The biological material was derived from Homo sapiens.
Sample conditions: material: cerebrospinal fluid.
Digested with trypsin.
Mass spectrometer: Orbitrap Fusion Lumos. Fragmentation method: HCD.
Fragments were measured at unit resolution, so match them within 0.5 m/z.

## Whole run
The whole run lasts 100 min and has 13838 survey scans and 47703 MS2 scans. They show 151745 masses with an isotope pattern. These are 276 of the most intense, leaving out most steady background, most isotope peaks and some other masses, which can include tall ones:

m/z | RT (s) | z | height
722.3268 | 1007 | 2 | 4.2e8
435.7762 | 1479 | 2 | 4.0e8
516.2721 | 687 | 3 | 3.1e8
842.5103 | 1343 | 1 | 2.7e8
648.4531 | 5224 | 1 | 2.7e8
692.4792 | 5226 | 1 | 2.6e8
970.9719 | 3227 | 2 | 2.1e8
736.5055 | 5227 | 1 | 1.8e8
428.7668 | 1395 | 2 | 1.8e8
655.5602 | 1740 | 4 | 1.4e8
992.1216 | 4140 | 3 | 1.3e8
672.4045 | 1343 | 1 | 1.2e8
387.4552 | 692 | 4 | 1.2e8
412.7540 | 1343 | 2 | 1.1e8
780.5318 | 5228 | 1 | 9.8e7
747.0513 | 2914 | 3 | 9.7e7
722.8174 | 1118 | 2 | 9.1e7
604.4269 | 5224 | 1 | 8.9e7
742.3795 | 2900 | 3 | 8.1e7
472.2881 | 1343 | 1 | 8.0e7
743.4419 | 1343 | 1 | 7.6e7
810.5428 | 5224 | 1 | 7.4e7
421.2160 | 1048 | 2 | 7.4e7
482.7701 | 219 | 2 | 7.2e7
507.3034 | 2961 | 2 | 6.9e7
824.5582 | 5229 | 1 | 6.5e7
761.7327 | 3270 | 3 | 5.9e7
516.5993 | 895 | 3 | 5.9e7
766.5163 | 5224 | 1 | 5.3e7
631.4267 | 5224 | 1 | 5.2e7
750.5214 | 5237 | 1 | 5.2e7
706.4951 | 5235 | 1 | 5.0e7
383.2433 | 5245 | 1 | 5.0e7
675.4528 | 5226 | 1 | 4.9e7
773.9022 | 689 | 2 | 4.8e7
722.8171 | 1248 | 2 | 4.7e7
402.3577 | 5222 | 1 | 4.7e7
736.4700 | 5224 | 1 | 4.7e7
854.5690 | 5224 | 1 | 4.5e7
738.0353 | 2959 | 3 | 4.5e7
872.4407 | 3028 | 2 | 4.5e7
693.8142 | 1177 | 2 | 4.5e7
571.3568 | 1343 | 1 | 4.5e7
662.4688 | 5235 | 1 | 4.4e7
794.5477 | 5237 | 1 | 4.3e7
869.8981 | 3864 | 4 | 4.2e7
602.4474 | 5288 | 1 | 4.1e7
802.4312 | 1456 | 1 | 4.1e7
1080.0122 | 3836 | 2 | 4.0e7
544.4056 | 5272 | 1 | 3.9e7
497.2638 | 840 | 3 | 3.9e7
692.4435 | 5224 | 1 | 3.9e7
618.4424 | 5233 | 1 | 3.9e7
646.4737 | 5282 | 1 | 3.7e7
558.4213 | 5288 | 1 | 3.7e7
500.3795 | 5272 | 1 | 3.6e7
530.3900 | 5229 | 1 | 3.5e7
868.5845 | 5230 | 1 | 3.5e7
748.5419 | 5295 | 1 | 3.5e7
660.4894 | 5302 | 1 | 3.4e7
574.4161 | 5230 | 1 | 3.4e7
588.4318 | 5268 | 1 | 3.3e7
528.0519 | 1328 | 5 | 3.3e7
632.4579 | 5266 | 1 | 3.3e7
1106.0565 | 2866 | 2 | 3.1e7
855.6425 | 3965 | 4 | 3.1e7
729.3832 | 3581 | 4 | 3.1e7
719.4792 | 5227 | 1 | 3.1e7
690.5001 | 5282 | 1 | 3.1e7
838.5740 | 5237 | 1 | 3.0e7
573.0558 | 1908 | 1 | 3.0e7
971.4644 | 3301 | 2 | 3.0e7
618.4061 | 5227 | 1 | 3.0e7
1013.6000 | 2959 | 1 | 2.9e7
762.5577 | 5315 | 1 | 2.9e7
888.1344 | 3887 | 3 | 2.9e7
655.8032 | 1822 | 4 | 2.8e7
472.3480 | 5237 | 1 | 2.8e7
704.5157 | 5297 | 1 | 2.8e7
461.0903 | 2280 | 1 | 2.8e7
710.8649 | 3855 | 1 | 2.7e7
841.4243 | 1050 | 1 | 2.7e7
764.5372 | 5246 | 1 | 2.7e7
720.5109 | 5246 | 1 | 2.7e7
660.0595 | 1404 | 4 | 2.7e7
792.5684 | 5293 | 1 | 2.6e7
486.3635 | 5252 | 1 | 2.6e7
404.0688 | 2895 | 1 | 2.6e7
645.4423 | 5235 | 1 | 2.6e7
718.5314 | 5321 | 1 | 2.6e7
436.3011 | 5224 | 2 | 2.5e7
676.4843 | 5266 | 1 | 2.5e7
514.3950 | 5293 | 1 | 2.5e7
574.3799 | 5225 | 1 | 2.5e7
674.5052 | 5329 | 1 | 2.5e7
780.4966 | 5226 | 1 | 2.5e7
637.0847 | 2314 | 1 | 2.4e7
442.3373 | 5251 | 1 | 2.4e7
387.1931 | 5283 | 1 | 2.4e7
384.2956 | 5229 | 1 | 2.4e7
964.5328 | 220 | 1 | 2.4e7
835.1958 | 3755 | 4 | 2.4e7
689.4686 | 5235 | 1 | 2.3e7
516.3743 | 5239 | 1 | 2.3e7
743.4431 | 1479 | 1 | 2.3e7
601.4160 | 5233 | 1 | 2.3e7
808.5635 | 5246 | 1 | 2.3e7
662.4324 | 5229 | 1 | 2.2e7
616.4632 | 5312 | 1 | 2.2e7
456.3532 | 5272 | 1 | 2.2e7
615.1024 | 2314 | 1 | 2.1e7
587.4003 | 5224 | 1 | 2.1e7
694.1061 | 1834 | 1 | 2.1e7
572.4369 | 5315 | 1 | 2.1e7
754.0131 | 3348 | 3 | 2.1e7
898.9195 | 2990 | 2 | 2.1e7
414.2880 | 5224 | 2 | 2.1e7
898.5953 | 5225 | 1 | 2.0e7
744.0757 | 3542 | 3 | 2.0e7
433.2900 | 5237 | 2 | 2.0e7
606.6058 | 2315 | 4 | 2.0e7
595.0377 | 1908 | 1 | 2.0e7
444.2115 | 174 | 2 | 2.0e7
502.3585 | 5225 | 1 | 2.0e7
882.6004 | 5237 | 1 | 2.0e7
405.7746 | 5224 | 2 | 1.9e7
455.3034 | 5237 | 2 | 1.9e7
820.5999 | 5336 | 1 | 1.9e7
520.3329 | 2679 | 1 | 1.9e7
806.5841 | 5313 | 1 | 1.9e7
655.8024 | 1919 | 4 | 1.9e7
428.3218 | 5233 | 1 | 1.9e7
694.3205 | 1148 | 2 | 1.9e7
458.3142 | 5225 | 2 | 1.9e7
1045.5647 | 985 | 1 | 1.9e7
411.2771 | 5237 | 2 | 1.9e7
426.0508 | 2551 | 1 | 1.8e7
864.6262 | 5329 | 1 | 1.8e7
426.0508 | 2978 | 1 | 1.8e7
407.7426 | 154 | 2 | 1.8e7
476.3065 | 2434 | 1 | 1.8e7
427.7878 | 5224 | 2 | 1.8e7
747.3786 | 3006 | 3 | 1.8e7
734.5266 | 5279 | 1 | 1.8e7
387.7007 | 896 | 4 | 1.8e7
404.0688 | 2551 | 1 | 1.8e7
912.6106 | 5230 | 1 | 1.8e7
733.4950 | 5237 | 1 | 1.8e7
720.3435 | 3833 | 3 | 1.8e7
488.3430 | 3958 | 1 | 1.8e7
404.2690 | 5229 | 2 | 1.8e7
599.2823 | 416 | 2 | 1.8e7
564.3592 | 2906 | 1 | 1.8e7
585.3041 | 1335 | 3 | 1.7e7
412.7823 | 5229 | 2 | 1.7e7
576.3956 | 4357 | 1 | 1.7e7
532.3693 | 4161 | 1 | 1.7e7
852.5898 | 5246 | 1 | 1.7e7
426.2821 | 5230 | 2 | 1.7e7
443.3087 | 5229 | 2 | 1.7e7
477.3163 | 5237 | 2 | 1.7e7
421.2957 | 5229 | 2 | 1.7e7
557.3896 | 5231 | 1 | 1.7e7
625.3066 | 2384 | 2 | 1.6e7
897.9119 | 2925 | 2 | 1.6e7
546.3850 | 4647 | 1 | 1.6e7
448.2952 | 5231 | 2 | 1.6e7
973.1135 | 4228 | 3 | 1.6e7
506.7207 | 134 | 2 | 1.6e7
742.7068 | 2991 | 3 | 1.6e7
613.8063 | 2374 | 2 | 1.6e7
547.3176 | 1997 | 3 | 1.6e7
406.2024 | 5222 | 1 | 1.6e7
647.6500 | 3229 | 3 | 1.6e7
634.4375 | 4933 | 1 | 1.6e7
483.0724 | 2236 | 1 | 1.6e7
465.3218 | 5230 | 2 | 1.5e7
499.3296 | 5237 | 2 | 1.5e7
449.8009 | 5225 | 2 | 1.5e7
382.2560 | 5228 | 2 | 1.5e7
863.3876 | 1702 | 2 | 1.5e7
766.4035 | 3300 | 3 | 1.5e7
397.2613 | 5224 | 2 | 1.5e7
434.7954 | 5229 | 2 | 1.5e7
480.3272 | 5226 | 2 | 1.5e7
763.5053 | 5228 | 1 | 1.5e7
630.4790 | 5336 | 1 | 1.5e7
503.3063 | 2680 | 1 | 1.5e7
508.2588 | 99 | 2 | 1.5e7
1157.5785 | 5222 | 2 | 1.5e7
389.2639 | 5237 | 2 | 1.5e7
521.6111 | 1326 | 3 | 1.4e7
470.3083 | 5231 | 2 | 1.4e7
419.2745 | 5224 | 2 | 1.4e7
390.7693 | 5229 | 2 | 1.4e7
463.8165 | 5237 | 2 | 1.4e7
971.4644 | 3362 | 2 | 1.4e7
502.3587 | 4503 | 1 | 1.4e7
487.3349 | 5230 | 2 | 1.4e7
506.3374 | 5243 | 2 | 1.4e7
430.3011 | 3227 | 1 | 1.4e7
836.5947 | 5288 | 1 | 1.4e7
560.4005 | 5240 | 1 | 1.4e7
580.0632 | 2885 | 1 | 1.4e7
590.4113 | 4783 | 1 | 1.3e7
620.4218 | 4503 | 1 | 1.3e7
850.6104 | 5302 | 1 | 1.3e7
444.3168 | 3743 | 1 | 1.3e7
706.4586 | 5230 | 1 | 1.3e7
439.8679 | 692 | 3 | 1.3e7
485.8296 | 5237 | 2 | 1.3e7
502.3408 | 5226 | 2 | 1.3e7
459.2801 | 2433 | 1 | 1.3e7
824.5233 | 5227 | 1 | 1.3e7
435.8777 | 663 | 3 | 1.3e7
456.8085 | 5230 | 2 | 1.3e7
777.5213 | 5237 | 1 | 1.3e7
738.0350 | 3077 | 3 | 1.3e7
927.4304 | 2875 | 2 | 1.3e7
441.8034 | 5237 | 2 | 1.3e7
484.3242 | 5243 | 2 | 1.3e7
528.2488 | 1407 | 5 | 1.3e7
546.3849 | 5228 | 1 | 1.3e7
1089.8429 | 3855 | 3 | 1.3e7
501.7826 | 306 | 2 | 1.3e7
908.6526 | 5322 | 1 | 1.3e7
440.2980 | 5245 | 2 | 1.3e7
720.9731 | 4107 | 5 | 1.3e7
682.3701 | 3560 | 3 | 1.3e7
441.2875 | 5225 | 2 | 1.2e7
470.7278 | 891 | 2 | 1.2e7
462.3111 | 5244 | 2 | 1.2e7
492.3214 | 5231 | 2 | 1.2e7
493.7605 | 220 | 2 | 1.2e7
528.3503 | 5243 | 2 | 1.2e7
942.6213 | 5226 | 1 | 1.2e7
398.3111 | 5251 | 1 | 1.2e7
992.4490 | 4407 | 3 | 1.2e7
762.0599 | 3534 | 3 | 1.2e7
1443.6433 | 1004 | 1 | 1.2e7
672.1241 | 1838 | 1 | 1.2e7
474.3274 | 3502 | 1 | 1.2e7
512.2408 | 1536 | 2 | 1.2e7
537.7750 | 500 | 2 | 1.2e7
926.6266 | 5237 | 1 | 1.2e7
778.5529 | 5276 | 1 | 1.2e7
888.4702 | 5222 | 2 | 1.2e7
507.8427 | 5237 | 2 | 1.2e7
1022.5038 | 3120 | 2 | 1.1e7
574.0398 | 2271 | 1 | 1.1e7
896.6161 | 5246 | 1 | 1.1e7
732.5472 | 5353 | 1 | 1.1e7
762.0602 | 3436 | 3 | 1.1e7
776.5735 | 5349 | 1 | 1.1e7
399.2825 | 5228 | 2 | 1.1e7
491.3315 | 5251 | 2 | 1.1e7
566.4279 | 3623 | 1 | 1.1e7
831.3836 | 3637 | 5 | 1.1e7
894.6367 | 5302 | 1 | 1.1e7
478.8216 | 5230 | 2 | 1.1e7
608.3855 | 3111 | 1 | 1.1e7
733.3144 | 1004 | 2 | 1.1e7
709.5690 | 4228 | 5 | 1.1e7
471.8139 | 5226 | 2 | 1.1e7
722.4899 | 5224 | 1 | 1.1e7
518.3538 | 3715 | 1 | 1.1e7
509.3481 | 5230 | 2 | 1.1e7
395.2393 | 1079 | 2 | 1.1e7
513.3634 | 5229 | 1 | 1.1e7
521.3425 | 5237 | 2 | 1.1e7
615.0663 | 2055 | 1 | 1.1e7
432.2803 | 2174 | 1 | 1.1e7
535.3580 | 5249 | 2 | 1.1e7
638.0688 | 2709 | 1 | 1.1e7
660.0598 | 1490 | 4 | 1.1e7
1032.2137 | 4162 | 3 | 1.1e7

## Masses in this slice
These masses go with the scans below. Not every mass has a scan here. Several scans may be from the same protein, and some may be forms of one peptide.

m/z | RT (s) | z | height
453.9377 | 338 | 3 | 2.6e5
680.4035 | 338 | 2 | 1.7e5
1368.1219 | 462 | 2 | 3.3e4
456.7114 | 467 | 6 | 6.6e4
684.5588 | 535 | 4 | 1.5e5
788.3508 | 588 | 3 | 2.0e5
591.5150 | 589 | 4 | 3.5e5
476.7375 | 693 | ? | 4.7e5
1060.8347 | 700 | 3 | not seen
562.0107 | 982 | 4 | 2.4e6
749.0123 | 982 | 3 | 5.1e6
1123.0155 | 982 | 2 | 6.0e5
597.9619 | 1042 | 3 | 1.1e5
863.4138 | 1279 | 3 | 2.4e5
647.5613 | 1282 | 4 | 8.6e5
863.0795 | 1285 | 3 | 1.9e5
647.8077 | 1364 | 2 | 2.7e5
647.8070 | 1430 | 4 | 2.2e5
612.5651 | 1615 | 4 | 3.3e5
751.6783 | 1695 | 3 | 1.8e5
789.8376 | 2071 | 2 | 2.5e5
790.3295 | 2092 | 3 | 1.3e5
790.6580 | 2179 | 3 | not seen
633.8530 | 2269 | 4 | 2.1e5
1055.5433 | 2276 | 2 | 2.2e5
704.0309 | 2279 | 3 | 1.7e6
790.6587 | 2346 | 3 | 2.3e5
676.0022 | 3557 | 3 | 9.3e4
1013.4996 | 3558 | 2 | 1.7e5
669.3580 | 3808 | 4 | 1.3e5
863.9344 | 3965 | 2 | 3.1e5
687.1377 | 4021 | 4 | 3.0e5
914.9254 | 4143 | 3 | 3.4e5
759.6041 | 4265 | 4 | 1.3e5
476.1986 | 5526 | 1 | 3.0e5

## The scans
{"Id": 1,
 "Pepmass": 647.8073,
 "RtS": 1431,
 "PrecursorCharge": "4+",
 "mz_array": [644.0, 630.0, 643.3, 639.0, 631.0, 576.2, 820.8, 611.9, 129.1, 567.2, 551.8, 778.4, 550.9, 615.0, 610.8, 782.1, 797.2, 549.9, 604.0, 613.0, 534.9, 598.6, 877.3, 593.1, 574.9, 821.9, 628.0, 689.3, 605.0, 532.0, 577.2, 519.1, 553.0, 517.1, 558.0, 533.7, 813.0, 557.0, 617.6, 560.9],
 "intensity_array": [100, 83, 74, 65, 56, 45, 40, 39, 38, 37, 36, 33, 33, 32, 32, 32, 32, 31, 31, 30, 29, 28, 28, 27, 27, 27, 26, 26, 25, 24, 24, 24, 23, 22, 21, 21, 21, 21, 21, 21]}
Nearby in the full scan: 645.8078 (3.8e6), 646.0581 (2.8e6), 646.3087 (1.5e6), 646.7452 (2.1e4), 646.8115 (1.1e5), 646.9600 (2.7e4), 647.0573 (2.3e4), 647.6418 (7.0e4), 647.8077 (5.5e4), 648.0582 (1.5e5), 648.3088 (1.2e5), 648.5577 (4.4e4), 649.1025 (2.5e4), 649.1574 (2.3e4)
Plausible peptides:
1. KANDESN(+0.98)EHSDVIDSQELSKVSR - uncertain
2. KAN(+0.98)DESNEHSDVIDSQELSKVSR - uncertain
Too few site-determining ions to place the modification firmly.
Source protein: Osteopontin (SPP1, P10451)
Peak labels (top candidate): 574.9 y10++, 576.2 y5, 615.0 b11++, 643.3 precursor-H2O++++, 689.3 y6, 778.4 b14++, 782.1 y14++, 797.2 y21+++, 813.0 b15-H2O++, 820.8 y22+++, 877.3 b16-NH3++ or b16-H2O++

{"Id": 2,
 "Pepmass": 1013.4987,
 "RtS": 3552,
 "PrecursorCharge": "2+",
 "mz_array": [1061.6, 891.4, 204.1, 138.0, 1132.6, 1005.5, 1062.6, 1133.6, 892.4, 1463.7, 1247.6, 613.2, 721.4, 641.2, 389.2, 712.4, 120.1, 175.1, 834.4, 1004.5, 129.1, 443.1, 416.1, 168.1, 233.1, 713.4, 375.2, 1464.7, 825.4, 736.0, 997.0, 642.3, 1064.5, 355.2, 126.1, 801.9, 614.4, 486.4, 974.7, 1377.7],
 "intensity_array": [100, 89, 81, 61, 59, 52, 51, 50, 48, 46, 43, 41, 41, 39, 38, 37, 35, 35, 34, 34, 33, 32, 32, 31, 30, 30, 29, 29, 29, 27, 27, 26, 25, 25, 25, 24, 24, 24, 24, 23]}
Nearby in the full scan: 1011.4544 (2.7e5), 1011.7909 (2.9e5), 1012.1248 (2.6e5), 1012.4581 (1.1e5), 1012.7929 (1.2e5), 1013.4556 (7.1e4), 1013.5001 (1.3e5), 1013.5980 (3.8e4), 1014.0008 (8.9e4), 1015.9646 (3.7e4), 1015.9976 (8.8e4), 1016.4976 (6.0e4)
Plausible peptides:
1. AGAFCLSEDAGLGISSTASLR - secure
Source protein: Alpha-2-macroglobulin (A2M, P01023) (or a close relative)
Peak labels: 120.1 immonium F, 129.1 b2, 175.1 y1, 375.2 y3, 721.4 y7, 834.4 y8, 891.4 y9, 892.4 y9 isotope, 1005.5 precursor-NH3++, 1061.6 y11, 1062.6 y11 isotope, 1132.6 y12, 1133.6 y12 isotope, 1247.6 y13, 1463.7 y15, 1464.7 y15 isotope

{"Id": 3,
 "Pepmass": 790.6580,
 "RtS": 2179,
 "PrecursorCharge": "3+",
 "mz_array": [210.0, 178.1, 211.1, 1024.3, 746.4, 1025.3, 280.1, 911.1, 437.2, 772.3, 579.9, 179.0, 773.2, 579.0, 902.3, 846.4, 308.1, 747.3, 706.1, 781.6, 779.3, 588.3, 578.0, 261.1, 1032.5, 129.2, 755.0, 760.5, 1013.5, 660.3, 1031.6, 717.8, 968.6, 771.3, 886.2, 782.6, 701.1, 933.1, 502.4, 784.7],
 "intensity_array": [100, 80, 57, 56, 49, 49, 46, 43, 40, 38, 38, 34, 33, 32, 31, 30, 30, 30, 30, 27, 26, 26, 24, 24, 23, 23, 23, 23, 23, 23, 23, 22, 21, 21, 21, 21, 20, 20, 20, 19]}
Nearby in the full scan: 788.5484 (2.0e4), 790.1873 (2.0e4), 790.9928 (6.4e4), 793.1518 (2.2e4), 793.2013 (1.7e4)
Plausible peptides:
1. C(+57.02)FELQ(+0.98)EAGPPDC(+57.02)RC(+57.02)DNLC(+57.02)K - probable
Source protein: Autotaxin (ENPP2, Q13822)
Peak labels: 129.2 y1-H2O, 280.1 a2, 308.1 b2, 437.2 b3, 660.3 y10-H2O++, 717.8 y11++, 746.4 y12++, 772.3 b13-H2O++, 781.6 b13++, 784.7 precursor-H2O+++, 846.4 y14++, 911.1 y15++

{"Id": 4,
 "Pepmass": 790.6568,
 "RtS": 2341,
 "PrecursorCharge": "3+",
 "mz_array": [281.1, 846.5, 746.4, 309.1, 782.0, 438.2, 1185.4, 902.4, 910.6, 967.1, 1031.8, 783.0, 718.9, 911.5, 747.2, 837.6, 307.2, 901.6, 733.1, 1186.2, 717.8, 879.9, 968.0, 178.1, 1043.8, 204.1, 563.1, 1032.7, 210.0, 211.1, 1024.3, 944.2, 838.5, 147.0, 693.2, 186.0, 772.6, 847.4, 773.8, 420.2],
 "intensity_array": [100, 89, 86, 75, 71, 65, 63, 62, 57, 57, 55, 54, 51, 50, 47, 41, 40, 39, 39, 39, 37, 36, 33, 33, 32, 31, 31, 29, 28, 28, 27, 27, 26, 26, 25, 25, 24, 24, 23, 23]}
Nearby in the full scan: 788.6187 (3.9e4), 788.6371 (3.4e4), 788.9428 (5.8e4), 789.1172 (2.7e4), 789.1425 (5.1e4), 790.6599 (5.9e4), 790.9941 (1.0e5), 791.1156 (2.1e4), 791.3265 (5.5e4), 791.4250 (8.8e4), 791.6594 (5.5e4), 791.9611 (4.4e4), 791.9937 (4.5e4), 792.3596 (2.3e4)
Plausible peptides: unidentified

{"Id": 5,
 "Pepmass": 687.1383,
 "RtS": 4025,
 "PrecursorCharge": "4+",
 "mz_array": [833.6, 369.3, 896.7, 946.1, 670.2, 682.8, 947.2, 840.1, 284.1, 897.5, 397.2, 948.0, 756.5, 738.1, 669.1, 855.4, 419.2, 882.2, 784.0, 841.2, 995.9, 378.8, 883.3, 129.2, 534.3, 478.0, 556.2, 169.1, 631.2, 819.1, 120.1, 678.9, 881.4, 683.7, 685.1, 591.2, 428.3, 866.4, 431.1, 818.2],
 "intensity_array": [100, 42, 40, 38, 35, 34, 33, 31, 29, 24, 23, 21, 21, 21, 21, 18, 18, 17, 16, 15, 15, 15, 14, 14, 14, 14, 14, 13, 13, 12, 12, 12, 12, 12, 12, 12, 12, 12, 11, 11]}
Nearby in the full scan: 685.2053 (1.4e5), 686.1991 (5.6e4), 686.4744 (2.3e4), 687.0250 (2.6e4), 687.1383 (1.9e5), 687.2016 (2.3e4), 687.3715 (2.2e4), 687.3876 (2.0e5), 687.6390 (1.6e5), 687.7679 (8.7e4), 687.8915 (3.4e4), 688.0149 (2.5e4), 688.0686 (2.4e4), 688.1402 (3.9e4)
Plausible peptides: unknown

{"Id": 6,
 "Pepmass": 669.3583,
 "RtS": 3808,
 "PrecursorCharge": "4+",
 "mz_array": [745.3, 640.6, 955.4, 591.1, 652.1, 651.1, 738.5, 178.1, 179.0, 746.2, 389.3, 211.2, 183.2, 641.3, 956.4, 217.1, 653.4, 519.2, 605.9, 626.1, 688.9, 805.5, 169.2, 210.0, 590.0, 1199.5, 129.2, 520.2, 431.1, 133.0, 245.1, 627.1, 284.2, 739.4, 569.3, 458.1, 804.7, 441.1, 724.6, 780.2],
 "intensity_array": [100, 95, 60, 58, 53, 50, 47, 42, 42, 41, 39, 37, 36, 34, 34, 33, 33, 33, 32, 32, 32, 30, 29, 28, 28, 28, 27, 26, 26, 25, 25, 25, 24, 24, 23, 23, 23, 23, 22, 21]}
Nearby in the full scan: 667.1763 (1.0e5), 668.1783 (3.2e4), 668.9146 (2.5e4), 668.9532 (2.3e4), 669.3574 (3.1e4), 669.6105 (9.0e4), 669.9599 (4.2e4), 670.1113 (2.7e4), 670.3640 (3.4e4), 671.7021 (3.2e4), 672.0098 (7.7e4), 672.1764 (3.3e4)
Plausible peptides:
1. SSKAVVHGILMGVPVPFPIPEPDGCK - probable
Source protein: NPC intracellular cholesterol transporter 2 (NPC2, P61916)
Peak labels: 129.2 y1-H2O, 519.2 y5, 591.1 b12++, 640.6 b13++, 688.9 b14++, 738.5 b15++, 745.3 y7, 746.2 y7 isotope, 955.4 y9, 956.4 y9 isotope, 1199.5 y11

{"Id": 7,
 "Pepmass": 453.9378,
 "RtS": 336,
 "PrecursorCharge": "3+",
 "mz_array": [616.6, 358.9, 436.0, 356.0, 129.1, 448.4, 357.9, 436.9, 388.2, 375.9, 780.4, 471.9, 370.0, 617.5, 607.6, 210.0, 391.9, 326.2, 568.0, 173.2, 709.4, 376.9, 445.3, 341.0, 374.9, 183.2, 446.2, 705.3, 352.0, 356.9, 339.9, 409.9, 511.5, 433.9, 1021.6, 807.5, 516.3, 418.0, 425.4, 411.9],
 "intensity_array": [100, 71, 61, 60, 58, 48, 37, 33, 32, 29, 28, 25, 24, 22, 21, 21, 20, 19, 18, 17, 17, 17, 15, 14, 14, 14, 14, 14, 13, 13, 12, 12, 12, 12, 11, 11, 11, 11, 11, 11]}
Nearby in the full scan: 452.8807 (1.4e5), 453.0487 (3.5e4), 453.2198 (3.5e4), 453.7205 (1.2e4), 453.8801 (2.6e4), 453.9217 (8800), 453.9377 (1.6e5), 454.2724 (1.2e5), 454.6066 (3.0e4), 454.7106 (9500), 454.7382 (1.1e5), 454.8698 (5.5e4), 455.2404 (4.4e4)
Plausible peptides:
1. KPLDVYKKPSGK - secure
Source protein: Autotaxin (ENPP2, Q13822)
Peak labels: 129.1 y1-H2O, 358.9 b6++, 388.2 y4, 511.5 y9++, 516.3 y5, 568.0 y10++, 607.6 b11++ or y11-H2O++, 616.6 y11++, 807.5 y7, 1021.6 y9

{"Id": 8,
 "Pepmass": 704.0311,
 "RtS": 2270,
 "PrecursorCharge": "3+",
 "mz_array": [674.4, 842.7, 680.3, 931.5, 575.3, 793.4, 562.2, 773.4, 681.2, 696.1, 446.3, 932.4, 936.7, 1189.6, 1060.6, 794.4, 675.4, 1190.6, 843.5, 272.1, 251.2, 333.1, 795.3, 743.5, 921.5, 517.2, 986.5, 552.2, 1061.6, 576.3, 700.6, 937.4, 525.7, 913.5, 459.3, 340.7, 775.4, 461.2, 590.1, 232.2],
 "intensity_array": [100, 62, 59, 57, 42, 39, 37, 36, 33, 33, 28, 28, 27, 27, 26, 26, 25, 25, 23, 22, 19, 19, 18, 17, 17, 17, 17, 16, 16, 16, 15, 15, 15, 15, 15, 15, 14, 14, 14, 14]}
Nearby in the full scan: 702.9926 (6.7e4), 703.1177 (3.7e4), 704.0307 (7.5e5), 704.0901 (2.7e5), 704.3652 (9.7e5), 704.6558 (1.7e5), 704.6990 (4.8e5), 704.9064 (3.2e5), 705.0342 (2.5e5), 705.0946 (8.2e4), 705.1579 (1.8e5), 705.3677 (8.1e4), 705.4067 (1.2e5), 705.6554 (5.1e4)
Plausible peptides:
1. LHTEAQIQEEGTVVELTGR - secure
Source protein: Alpha-2-macroglobulin (A2M, P01023)
Peak labels: 232.2 y2, 251.2 b2, 333.1 y3, 340.7 b6++, 446.3 y4, 461.2 b8++, 517.2 b9-NH3++ or b9-H2O++, 525.7 b9++, 552.2 b5, 575.3 y5, 576.3 y5 isotope, 674.4 y6, 675.4 y6 isotope, 680.3 b6, 681.2 b6 isotope, 773.4 y7, 775.4 b7-H2O, 793.4 b7, 794.4 b7 isotope, 913.5 y9-H2O, 921.5 b8, 931.5 y9, 932.4 y9 isotope, 1060.6 y10, 1061.6 y10 isotope, 1189.6 y11, 1190.6 y11 isotope

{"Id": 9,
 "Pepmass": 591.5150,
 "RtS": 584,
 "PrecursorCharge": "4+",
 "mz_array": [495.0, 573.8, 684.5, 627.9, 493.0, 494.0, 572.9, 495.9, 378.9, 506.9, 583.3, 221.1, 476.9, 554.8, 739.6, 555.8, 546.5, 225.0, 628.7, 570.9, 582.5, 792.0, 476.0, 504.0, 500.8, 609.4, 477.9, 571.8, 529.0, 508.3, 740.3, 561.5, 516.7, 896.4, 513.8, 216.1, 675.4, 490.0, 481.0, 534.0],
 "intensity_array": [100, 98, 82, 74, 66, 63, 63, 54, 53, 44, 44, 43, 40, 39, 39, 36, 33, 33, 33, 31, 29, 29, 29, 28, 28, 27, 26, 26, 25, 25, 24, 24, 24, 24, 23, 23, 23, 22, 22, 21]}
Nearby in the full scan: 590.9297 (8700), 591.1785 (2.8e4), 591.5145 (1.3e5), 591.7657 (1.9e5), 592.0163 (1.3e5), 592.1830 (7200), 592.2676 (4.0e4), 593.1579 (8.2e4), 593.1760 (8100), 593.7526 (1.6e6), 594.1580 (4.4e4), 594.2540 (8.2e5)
Plausible peptides:
1. GKDSYETSQLDDQSAETHSHK - probable
Source protein: Osteopontin (SPP1, P10451)
Peak labels: 508.3 y4, 609.4 y5, 627.9 y11++, 675.4 y12-H2O++, 684.5 y12++, 792.0 y14++, 896.4 y8

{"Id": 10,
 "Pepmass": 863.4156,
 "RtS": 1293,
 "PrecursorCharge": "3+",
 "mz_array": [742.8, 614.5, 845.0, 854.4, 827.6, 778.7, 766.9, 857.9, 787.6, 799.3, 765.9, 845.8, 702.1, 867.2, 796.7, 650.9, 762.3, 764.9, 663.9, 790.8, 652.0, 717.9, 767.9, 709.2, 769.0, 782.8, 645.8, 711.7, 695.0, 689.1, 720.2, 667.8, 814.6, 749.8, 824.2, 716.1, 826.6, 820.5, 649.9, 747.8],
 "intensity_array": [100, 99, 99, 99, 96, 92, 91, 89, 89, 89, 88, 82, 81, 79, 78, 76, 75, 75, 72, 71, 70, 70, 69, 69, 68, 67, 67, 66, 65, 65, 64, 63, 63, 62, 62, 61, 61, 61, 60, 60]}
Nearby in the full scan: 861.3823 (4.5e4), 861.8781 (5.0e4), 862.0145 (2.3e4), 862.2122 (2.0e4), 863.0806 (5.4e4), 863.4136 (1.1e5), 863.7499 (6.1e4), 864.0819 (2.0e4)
Plausible peptides: no reliable match

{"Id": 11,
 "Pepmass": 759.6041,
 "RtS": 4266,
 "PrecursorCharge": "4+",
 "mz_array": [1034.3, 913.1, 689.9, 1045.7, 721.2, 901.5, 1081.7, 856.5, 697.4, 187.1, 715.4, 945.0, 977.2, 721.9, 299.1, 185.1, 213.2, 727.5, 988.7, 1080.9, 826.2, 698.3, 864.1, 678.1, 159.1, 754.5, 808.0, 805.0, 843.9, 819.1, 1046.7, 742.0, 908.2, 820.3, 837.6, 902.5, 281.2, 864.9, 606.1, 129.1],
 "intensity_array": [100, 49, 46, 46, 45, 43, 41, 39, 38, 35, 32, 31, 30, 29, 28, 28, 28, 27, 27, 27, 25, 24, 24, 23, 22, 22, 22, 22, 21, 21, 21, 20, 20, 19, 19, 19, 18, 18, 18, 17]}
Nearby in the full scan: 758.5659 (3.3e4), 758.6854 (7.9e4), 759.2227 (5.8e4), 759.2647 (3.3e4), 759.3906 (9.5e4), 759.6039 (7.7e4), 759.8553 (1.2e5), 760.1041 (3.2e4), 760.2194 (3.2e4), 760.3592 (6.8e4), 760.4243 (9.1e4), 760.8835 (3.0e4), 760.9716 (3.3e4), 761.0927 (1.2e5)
Plausible peptides:
1. DAEEDDSLANSSDLLKELLETGDN(+0.98)RER - favoured
Source protein: Proenkephalin-A (PENK, P01210), if the peptide is right
Peak labels: 187.1 b2, 689.9 y5, 697.4 y18+++, 721.2 y19+++, 826.2 y22+++, 901.5 y15++, 945.0 y16++, 977.2 y8, 988.7 y17++, 1045.7 y18++, 1080.9 y19++

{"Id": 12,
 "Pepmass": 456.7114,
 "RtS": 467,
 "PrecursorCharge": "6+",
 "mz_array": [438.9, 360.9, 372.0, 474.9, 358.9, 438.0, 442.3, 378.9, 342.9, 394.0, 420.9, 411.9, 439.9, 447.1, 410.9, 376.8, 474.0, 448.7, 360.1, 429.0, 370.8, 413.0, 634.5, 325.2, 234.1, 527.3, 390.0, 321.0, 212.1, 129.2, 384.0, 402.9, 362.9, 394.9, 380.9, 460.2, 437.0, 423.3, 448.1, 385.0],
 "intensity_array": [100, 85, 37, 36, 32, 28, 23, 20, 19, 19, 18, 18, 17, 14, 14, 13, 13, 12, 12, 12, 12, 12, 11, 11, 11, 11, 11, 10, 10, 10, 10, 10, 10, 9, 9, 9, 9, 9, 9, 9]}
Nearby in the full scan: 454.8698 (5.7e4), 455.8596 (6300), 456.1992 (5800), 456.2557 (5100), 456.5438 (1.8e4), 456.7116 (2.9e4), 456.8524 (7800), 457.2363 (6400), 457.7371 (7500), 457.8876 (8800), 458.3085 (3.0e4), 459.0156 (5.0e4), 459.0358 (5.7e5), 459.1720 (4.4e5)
Plausible peptides:
1. GKDSYETSQLDDQSAETHSHKQSR as its M+1 isotope - uncertain
Source protein: Osteopontin (SPP1, P10451), if the peptide is right
Peak labels: 372.0 y6++, 634.5 y11++

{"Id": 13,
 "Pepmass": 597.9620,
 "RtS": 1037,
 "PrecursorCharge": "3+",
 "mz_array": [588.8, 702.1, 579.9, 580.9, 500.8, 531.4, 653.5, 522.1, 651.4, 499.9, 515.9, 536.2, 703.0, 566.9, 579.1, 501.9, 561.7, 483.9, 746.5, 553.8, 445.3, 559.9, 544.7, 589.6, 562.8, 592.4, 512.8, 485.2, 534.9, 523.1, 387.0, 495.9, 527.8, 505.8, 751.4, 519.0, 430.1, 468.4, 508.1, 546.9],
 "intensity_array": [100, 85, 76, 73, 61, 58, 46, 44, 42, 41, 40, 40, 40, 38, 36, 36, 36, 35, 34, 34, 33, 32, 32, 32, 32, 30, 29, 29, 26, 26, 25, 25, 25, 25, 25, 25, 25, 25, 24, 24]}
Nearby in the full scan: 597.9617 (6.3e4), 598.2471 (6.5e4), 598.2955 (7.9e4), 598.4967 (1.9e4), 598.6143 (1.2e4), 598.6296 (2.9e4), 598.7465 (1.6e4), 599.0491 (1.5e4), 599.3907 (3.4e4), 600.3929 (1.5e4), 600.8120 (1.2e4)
Plausible peptides:
1. KMEENEKELAACQLR - outside chance
2. QLYNHMGSDTTVVAQK - outside chance
Different peptides fit this precursor.
Source protein: Kinesin-1 heavy chain (KIF5B, P33176), if the peptide is right
Peak labels (top candidate): 445.3 b7++, 519.0 y4

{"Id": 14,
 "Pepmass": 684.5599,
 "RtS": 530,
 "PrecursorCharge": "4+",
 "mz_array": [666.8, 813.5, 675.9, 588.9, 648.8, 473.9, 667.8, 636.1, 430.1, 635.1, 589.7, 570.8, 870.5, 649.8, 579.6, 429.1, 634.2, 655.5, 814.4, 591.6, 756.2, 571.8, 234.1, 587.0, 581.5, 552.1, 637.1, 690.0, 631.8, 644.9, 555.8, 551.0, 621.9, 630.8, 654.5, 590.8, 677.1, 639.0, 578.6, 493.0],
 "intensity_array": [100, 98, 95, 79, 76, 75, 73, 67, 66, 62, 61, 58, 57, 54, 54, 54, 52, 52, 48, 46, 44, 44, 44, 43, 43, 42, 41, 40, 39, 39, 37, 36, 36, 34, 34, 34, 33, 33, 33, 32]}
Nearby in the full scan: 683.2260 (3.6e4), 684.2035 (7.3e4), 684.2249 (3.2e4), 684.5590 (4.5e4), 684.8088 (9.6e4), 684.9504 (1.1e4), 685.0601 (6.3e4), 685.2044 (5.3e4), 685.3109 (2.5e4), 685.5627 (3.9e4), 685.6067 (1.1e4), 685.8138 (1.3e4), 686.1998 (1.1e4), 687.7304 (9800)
Plausible peptides:
1. GKDSYETSQLDDQ(+0.98)SAETHSHKQSR - uncertain
2. GKDSYETSQLDDQSAETHSHKQ(+0.98)SR - outside chance
3. GKDSYETSQ(+0.98)LDDQSAETHSHKQSR - outside chance
Too few site-determining ions to place the modification firmly.
Source protein: Osteopontin (SPP1, P10451), if the peptide is right
Peak labels (top candidate): 655.5 y5, 870.5 y15++

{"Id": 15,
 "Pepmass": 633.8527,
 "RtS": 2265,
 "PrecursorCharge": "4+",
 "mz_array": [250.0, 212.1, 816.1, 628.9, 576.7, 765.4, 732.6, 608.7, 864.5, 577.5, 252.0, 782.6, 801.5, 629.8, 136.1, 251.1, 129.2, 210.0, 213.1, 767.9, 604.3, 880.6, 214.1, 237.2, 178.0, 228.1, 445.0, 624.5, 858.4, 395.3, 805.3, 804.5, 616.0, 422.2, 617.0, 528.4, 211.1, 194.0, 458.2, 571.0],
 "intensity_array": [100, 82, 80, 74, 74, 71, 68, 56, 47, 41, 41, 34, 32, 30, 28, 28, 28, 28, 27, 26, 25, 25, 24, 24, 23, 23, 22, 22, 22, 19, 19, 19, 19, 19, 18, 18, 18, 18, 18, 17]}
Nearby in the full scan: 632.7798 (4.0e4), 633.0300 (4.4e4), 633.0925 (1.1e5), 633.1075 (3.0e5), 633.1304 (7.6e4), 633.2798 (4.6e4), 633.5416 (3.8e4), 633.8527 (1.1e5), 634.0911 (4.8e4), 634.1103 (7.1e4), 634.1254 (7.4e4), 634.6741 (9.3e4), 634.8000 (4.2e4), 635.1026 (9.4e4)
Plausible peptides:
1. VKVTVNYPPYISEAKGTGVPVGQK as its M+1 isotope - probable
Source protein: Neurotrimin (NTM, Q9P121)
Peak labels: 136.1 immonium Y, 228.1 b2, 528.4 y5, 576.7 y17+++, 767.9 y15++, 804.5 b7, 816.1 y16++, 864.5 y17++

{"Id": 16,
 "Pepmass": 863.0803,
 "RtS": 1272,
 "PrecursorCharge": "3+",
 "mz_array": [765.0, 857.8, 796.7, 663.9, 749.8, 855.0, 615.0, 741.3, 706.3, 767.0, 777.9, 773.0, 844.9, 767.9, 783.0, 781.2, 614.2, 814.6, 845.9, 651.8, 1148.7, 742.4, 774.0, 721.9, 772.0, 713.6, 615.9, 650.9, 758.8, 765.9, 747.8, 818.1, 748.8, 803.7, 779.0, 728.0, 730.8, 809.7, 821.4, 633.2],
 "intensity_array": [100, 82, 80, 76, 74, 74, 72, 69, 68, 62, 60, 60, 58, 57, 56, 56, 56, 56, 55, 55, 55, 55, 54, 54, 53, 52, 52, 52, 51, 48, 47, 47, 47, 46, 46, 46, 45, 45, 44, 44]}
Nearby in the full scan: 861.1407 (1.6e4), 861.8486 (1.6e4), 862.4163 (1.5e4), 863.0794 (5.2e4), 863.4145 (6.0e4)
Plausible peptides:
1. KANDESNEHSDVIDSQELSKVSR - probable
Source protein: Osteopontin (SPP1, P10451)
Peak labels: 614.2 b11++, 663.9 b12++, 777.9 b14++, 821.4 b15++, 1148.7 y10

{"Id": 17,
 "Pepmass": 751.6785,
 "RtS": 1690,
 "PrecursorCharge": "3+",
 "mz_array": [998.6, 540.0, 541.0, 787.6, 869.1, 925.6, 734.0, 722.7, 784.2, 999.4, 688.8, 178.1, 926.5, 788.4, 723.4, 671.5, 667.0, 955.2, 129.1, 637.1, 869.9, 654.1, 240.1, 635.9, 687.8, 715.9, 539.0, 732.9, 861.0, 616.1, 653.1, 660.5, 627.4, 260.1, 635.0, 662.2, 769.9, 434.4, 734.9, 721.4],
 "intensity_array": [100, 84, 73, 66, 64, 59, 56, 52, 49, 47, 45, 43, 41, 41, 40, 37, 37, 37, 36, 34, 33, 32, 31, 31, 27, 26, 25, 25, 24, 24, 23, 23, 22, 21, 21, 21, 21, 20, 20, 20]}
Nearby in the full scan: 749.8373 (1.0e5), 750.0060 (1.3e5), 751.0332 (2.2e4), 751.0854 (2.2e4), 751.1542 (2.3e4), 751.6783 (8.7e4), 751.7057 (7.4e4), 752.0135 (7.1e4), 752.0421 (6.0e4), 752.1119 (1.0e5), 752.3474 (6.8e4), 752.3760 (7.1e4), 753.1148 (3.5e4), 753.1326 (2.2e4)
Plausible peptides:
1. EQSGDYECSASNDVAAPVVRR - probable
Source protein: Neurotrimin (NTM, Q9P121)
Peak labels: 240.1 b2-H2O, 434.4 y8++, 627.4 b12-H2O++, 637.1 y18+++, 662.2 b6-H2O, 671.5 y13++, 722.7 y14++, 769.9 b15-H2O++, 787.6 y15++, 869.1 y16++, 955.2 y18++, 998.6 y19++

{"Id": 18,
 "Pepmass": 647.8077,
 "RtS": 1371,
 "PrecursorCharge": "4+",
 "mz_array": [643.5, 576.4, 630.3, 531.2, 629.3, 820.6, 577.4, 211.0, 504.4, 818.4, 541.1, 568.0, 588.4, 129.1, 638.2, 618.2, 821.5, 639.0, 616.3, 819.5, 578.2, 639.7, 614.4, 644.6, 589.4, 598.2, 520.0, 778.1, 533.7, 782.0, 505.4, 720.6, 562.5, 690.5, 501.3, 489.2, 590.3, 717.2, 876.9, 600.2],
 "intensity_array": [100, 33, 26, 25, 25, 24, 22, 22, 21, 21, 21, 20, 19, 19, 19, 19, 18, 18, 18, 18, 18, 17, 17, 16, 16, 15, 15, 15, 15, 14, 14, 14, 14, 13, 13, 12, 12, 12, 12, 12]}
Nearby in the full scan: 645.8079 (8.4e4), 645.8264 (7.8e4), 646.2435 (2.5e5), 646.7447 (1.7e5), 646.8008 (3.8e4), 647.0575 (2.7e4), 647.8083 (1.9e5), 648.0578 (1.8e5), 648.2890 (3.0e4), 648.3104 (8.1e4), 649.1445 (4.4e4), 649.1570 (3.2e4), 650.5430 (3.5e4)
Plausible peptides:
1. KAN(+0.98)DESNEHSDVIDSQELSKVSR - outside chance
2. KANDESN(+0.98)EHSDVIDSQELSKVSR - outside chance
3. KANDESNEHSDVIDSQ(+0.98)ELSKVSR - outside chance
Too few site-determining ions to place the modification firmly.
Source protein: Osteopontin (SPP1, P10451), if the peptide is right
Peak labels (top candidate): 489.2 y4, 541.1 b5-H2O, 576.4 y5, 629.3 b6-NH3, 643.5 precursor-H2O++++, 720.6 y19+++ or b13++, 782.0 y14++, 818.4 y7, 876.9 b16-H2O++

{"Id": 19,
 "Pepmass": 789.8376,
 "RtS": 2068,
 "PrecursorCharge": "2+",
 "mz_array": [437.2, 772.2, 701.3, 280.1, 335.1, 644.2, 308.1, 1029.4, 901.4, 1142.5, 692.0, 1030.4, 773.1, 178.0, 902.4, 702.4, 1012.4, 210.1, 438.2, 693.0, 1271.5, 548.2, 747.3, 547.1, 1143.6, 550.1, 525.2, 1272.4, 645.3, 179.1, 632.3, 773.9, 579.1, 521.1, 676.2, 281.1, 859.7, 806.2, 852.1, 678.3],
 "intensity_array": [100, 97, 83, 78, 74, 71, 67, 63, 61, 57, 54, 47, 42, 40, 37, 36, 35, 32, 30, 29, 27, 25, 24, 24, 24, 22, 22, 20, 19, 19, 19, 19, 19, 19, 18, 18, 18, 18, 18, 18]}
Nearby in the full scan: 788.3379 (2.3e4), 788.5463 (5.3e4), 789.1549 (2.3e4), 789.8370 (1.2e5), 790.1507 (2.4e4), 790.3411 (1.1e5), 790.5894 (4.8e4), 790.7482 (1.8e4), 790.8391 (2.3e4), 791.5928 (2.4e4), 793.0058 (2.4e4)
Plausible peptides:
1. C(+57.02)FELQEAGPPDC(+57.02)R - secure
Source protein: Autotaxin (ENPP2, Q13822)
Peak labels: 280.1 a2, 308.1 b2, 335.1 y2, 437.2 b3, 438.2 b3 isotope, 547.1 y4, 550.1 b4, 644.2 y5, 645.3 y5 isotope, 678.3 b5, 701.3 y6, 702.4 y6 isotope, 772.2 y7, 773.1 y7 isotope, 901.4 y8, 902.4 y8 isotope, 1012.4 y9-NH3, 1029.4 y9, 1030.4 y9 isotope, 1142.5 y10, 1143.6 y10 isotope, 1271.5 y11, 1272.4 y11 isotope

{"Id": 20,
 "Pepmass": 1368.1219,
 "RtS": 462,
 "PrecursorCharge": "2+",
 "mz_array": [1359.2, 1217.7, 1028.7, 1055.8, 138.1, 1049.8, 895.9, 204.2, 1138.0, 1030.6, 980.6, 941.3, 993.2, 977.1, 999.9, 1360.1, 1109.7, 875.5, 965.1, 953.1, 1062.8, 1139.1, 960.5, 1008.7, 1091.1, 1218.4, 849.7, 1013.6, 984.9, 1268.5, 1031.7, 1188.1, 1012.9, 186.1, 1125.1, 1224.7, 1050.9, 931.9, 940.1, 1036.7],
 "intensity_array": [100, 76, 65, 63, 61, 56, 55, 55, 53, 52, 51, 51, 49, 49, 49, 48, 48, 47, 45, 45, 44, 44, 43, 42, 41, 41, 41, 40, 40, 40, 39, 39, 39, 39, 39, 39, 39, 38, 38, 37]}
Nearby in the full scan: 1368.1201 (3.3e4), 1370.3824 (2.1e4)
Plausible peptides:
1. GKDSYETSQLDDQSAETHSHKQSR as its M+1 isotope - uncertain
Source protein: Osteopontin (SPP1, P10451), if the peptide is right
Peak labels: 186.1 b2, 980.6 y8, 1109.7 y9 or b10, 1217.7 y21++, 1224.7 b11

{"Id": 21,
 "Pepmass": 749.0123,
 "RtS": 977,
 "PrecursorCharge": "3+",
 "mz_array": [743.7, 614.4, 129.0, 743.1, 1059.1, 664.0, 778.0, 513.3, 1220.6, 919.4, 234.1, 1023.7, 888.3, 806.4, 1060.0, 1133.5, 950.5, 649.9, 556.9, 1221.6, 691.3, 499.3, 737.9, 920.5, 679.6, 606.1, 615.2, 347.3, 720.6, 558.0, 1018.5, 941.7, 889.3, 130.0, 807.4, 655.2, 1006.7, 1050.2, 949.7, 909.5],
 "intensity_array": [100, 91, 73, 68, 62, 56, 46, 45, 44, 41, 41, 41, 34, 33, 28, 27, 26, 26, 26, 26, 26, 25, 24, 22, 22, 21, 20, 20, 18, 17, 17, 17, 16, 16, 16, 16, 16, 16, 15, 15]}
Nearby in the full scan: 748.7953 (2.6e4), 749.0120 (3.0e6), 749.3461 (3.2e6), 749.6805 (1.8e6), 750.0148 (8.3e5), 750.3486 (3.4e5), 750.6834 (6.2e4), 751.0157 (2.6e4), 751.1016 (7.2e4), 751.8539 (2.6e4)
Relative to scan 16, the neutral mass is about 342.20 Da lighter. Recurring here: scan 16's b11++, b12++ and b14++. Shifted by that mass: scan 16's y10 to 806.4 (y7 here).
Plausible peptides:
1. KANDESNEHSDVIDSQELSK - secure
Source protein: Osteopontin (SPP1, P10451)
Peak labels: 129.0 y1-H2O, 234.1 y2, 347.3 y3, 513.3 b9++, 556.9 b10++, 614.4 b11++, 664.0 b12++, 679.6 y12++, 691.3 y6, 720.6 b13++, 743.1 precursor-H2O+++, 778.0 b14++, 806.4 y7, 807.4 y7 isotope, 888.3 b8, 889.3 b8 isotope, 919.4 y8, 920.5 y8 isotope, 949.7 b17++, 1006.7 b18++, 1018.5 y9, 1023.7 y18++, 1050.2 b19++ or y19-H2O++, 1059.1 y19++, 1133.5 y10, 1220.6 y11, 1221.6 y11 isotope

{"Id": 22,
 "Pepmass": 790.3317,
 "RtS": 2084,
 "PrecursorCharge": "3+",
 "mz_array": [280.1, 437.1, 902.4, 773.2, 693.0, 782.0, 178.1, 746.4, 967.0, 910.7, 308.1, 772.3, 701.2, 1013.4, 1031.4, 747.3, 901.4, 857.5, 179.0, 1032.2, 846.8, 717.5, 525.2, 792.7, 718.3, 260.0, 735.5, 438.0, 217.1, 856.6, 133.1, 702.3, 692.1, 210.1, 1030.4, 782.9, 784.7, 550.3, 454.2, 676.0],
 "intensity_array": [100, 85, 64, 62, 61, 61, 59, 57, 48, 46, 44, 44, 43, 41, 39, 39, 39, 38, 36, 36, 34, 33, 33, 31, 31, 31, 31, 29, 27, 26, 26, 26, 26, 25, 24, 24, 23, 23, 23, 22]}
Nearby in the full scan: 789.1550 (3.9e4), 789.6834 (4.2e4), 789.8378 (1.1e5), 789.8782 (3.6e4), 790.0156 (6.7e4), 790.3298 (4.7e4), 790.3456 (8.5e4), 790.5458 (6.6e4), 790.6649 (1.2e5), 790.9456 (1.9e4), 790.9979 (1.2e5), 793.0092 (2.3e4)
Against scan 3, the neutral mass is about 0.98 Da lighter. Recurring here: that scan's b2, b3, y11++, y12++, y14++ and y15++.
Plausible peptides:
1. C(+57.02)FELQEAGPPDC(+57.02)RC(+57.02)DNLC(+57.02)K - probable
Source protein: Autotaxin (ENPP2, Q13822)
Peak labels: 133.1 a1, 280.1 a2, 308.1 b2, 437.1 b3, 438.0 b3 isotope, 550.3 b4, 717.5 y11++, 746.4 y12++, 782.0 y13++, 784.7 precursor-H2O+++, 846.8 y14++, 910.7 y15++, 967.0 y16++, 1031.4 y17++

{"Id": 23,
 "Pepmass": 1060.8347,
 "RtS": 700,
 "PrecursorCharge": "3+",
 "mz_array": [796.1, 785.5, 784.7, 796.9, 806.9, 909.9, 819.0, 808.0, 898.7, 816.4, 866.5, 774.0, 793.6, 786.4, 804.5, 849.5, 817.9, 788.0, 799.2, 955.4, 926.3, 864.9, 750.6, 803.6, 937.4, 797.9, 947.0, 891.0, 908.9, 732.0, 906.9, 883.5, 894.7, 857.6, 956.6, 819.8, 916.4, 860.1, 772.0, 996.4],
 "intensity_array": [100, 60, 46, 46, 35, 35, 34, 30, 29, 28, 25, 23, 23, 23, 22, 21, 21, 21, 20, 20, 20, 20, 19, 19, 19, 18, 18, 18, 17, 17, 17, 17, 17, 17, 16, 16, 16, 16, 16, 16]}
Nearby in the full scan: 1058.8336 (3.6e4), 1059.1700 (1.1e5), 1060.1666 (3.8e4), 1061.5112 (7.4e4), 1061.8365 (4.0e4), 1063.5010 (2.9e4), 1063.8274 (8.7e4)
Plausible peptides: unidentified

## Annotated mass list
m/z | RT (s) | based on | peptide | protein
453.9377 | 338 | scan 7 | KPLDVYKKPSGK | ENPP2
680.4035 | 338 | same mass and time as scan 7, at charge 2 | KPLDVYKKPSGK | ENPP2
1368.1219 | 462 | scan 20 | GKDSYETSQLDDQSAETHSHKQSR as its M+1 isotope (uncertain) | SPP1, if the peptide is right
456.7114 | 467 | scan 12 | GKDSYETSQLDDQSAETHSHKQSR as its M+1 isotope (only a guess) | SPP1, if the peptide is right
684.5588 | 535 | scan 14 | GKDSYETSQLDDQ(+0.98)SAETHSHKQSR (only a guess) | SPP1, if the peptide is right
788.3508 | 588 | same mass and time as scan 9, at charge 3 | GKDSYETSQLDDQSAETHSHK | SPP1
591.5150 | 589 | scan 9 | GKDSYETSQLDDQSAETHSHK | SPP1
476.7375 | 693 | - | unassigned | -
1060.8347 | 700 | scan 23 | unassigned | -
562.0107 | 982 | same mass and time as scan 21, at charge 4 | KANDESNEHSDVIDSQELSK | SPP1
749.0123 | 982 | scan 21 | KANDESNEHSDVIDSQELSK | SPP1
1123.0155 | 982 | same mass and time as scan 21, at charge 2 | KANDESNEHSDVIDSQELSK | SPP1
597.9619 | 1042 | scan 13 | KMEENEKELAACQLR (only a guess) | KIF5B, if the peptide is right
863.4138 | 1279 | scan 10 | unassigned | -
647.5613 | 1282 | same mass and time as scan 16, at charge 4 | KANDESNEHSDVIDSQELSKVSR | SPP1
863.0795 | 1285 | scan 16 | KANDESNEHSDVIDSQELSKVSR | SPP1
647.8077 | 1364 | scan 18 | KAN(+0.98)DESNEHSDVIDSQELSKVSR (only a guess) | SPP1, if the peptide is right
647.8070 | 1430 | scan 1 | KANDESN(+0.98)EHSDVIDSQELSKVSR (site uncertain) | SPP1
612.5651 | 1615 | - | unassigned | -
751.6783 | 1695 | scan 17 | EQSGDYECSASNDVAAPVVRR | NTM
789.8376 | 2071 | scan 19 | C(+57.02)FELQEAGPPDC(+57.02)R | ENPP2
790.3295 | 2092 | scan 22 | C(+57.02)FELQEAGPPDC(+57.02)RC(+57.02)DNLC(+57.02)K | ENPP2
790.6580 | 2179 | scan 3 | C(+57.02)FELQ(+0.98)EAGPPDC(+57.02)RC(+57.02)DNLC(+57.02)K | ENPP2
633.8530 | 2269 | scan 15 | VKVTVNYPPYISEAKGTGVPVGQK as its M+1 isotope | NTM
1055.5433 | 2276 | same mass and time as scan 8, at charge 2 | LHTEAQIQEEGTVVELTGR | A2M
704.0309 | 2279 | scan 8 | LHTEAQIQEEGTVVELTGR | A2M
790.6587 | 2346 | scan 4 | unassigned | -
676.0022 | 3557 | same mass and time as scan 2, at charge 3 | AGAFCLSEDAGLGISSTASLR | A2M (or a close relative)
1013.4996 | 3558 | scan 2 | AGAFCLSEDAGLGISSTASLR | A2M (or a close relative)
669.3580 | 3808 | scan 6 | SSKAVVHGILMGVPVPFPIPEPDGCK | NPC2
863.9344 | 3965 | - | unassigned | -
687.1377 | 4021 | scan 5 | unassigned | -
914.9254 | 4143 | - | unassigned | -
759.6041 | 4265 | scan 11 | DAEEDDSLANSSDLLKELLETGDN(+0.98)RER (uncertain) | PENK, if the peptide is right
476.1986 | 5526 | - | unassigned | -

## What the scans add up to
- Scans 1, 9, 16 and 21: 3 peptides of Osteopontin (SPP1, P10451). These scans cover residues 221-241 and 249-271 of its 314 residues. Scans 12, 14, 18 and 20 may belong here too.
- Scans 2 and 8: 2 peptides of Alpha-2-macroglobulin (A2M, P01023). These scans cover residues 320-338 and 767-787 of its 1474 residues. 1 of the peptides could also come from a close relative.
- Scans 3, 7, 19 and 22: 3 peptides of Autotaxin (ENPP2, Q13822). These scans cover residues 63-81 and 457-468 of its 863 residues.
- Scans 15 and 17: 2 peptides of Neurotrimin (NTM, Q9P121). These scans cover residues 194-238 of its 344 residues.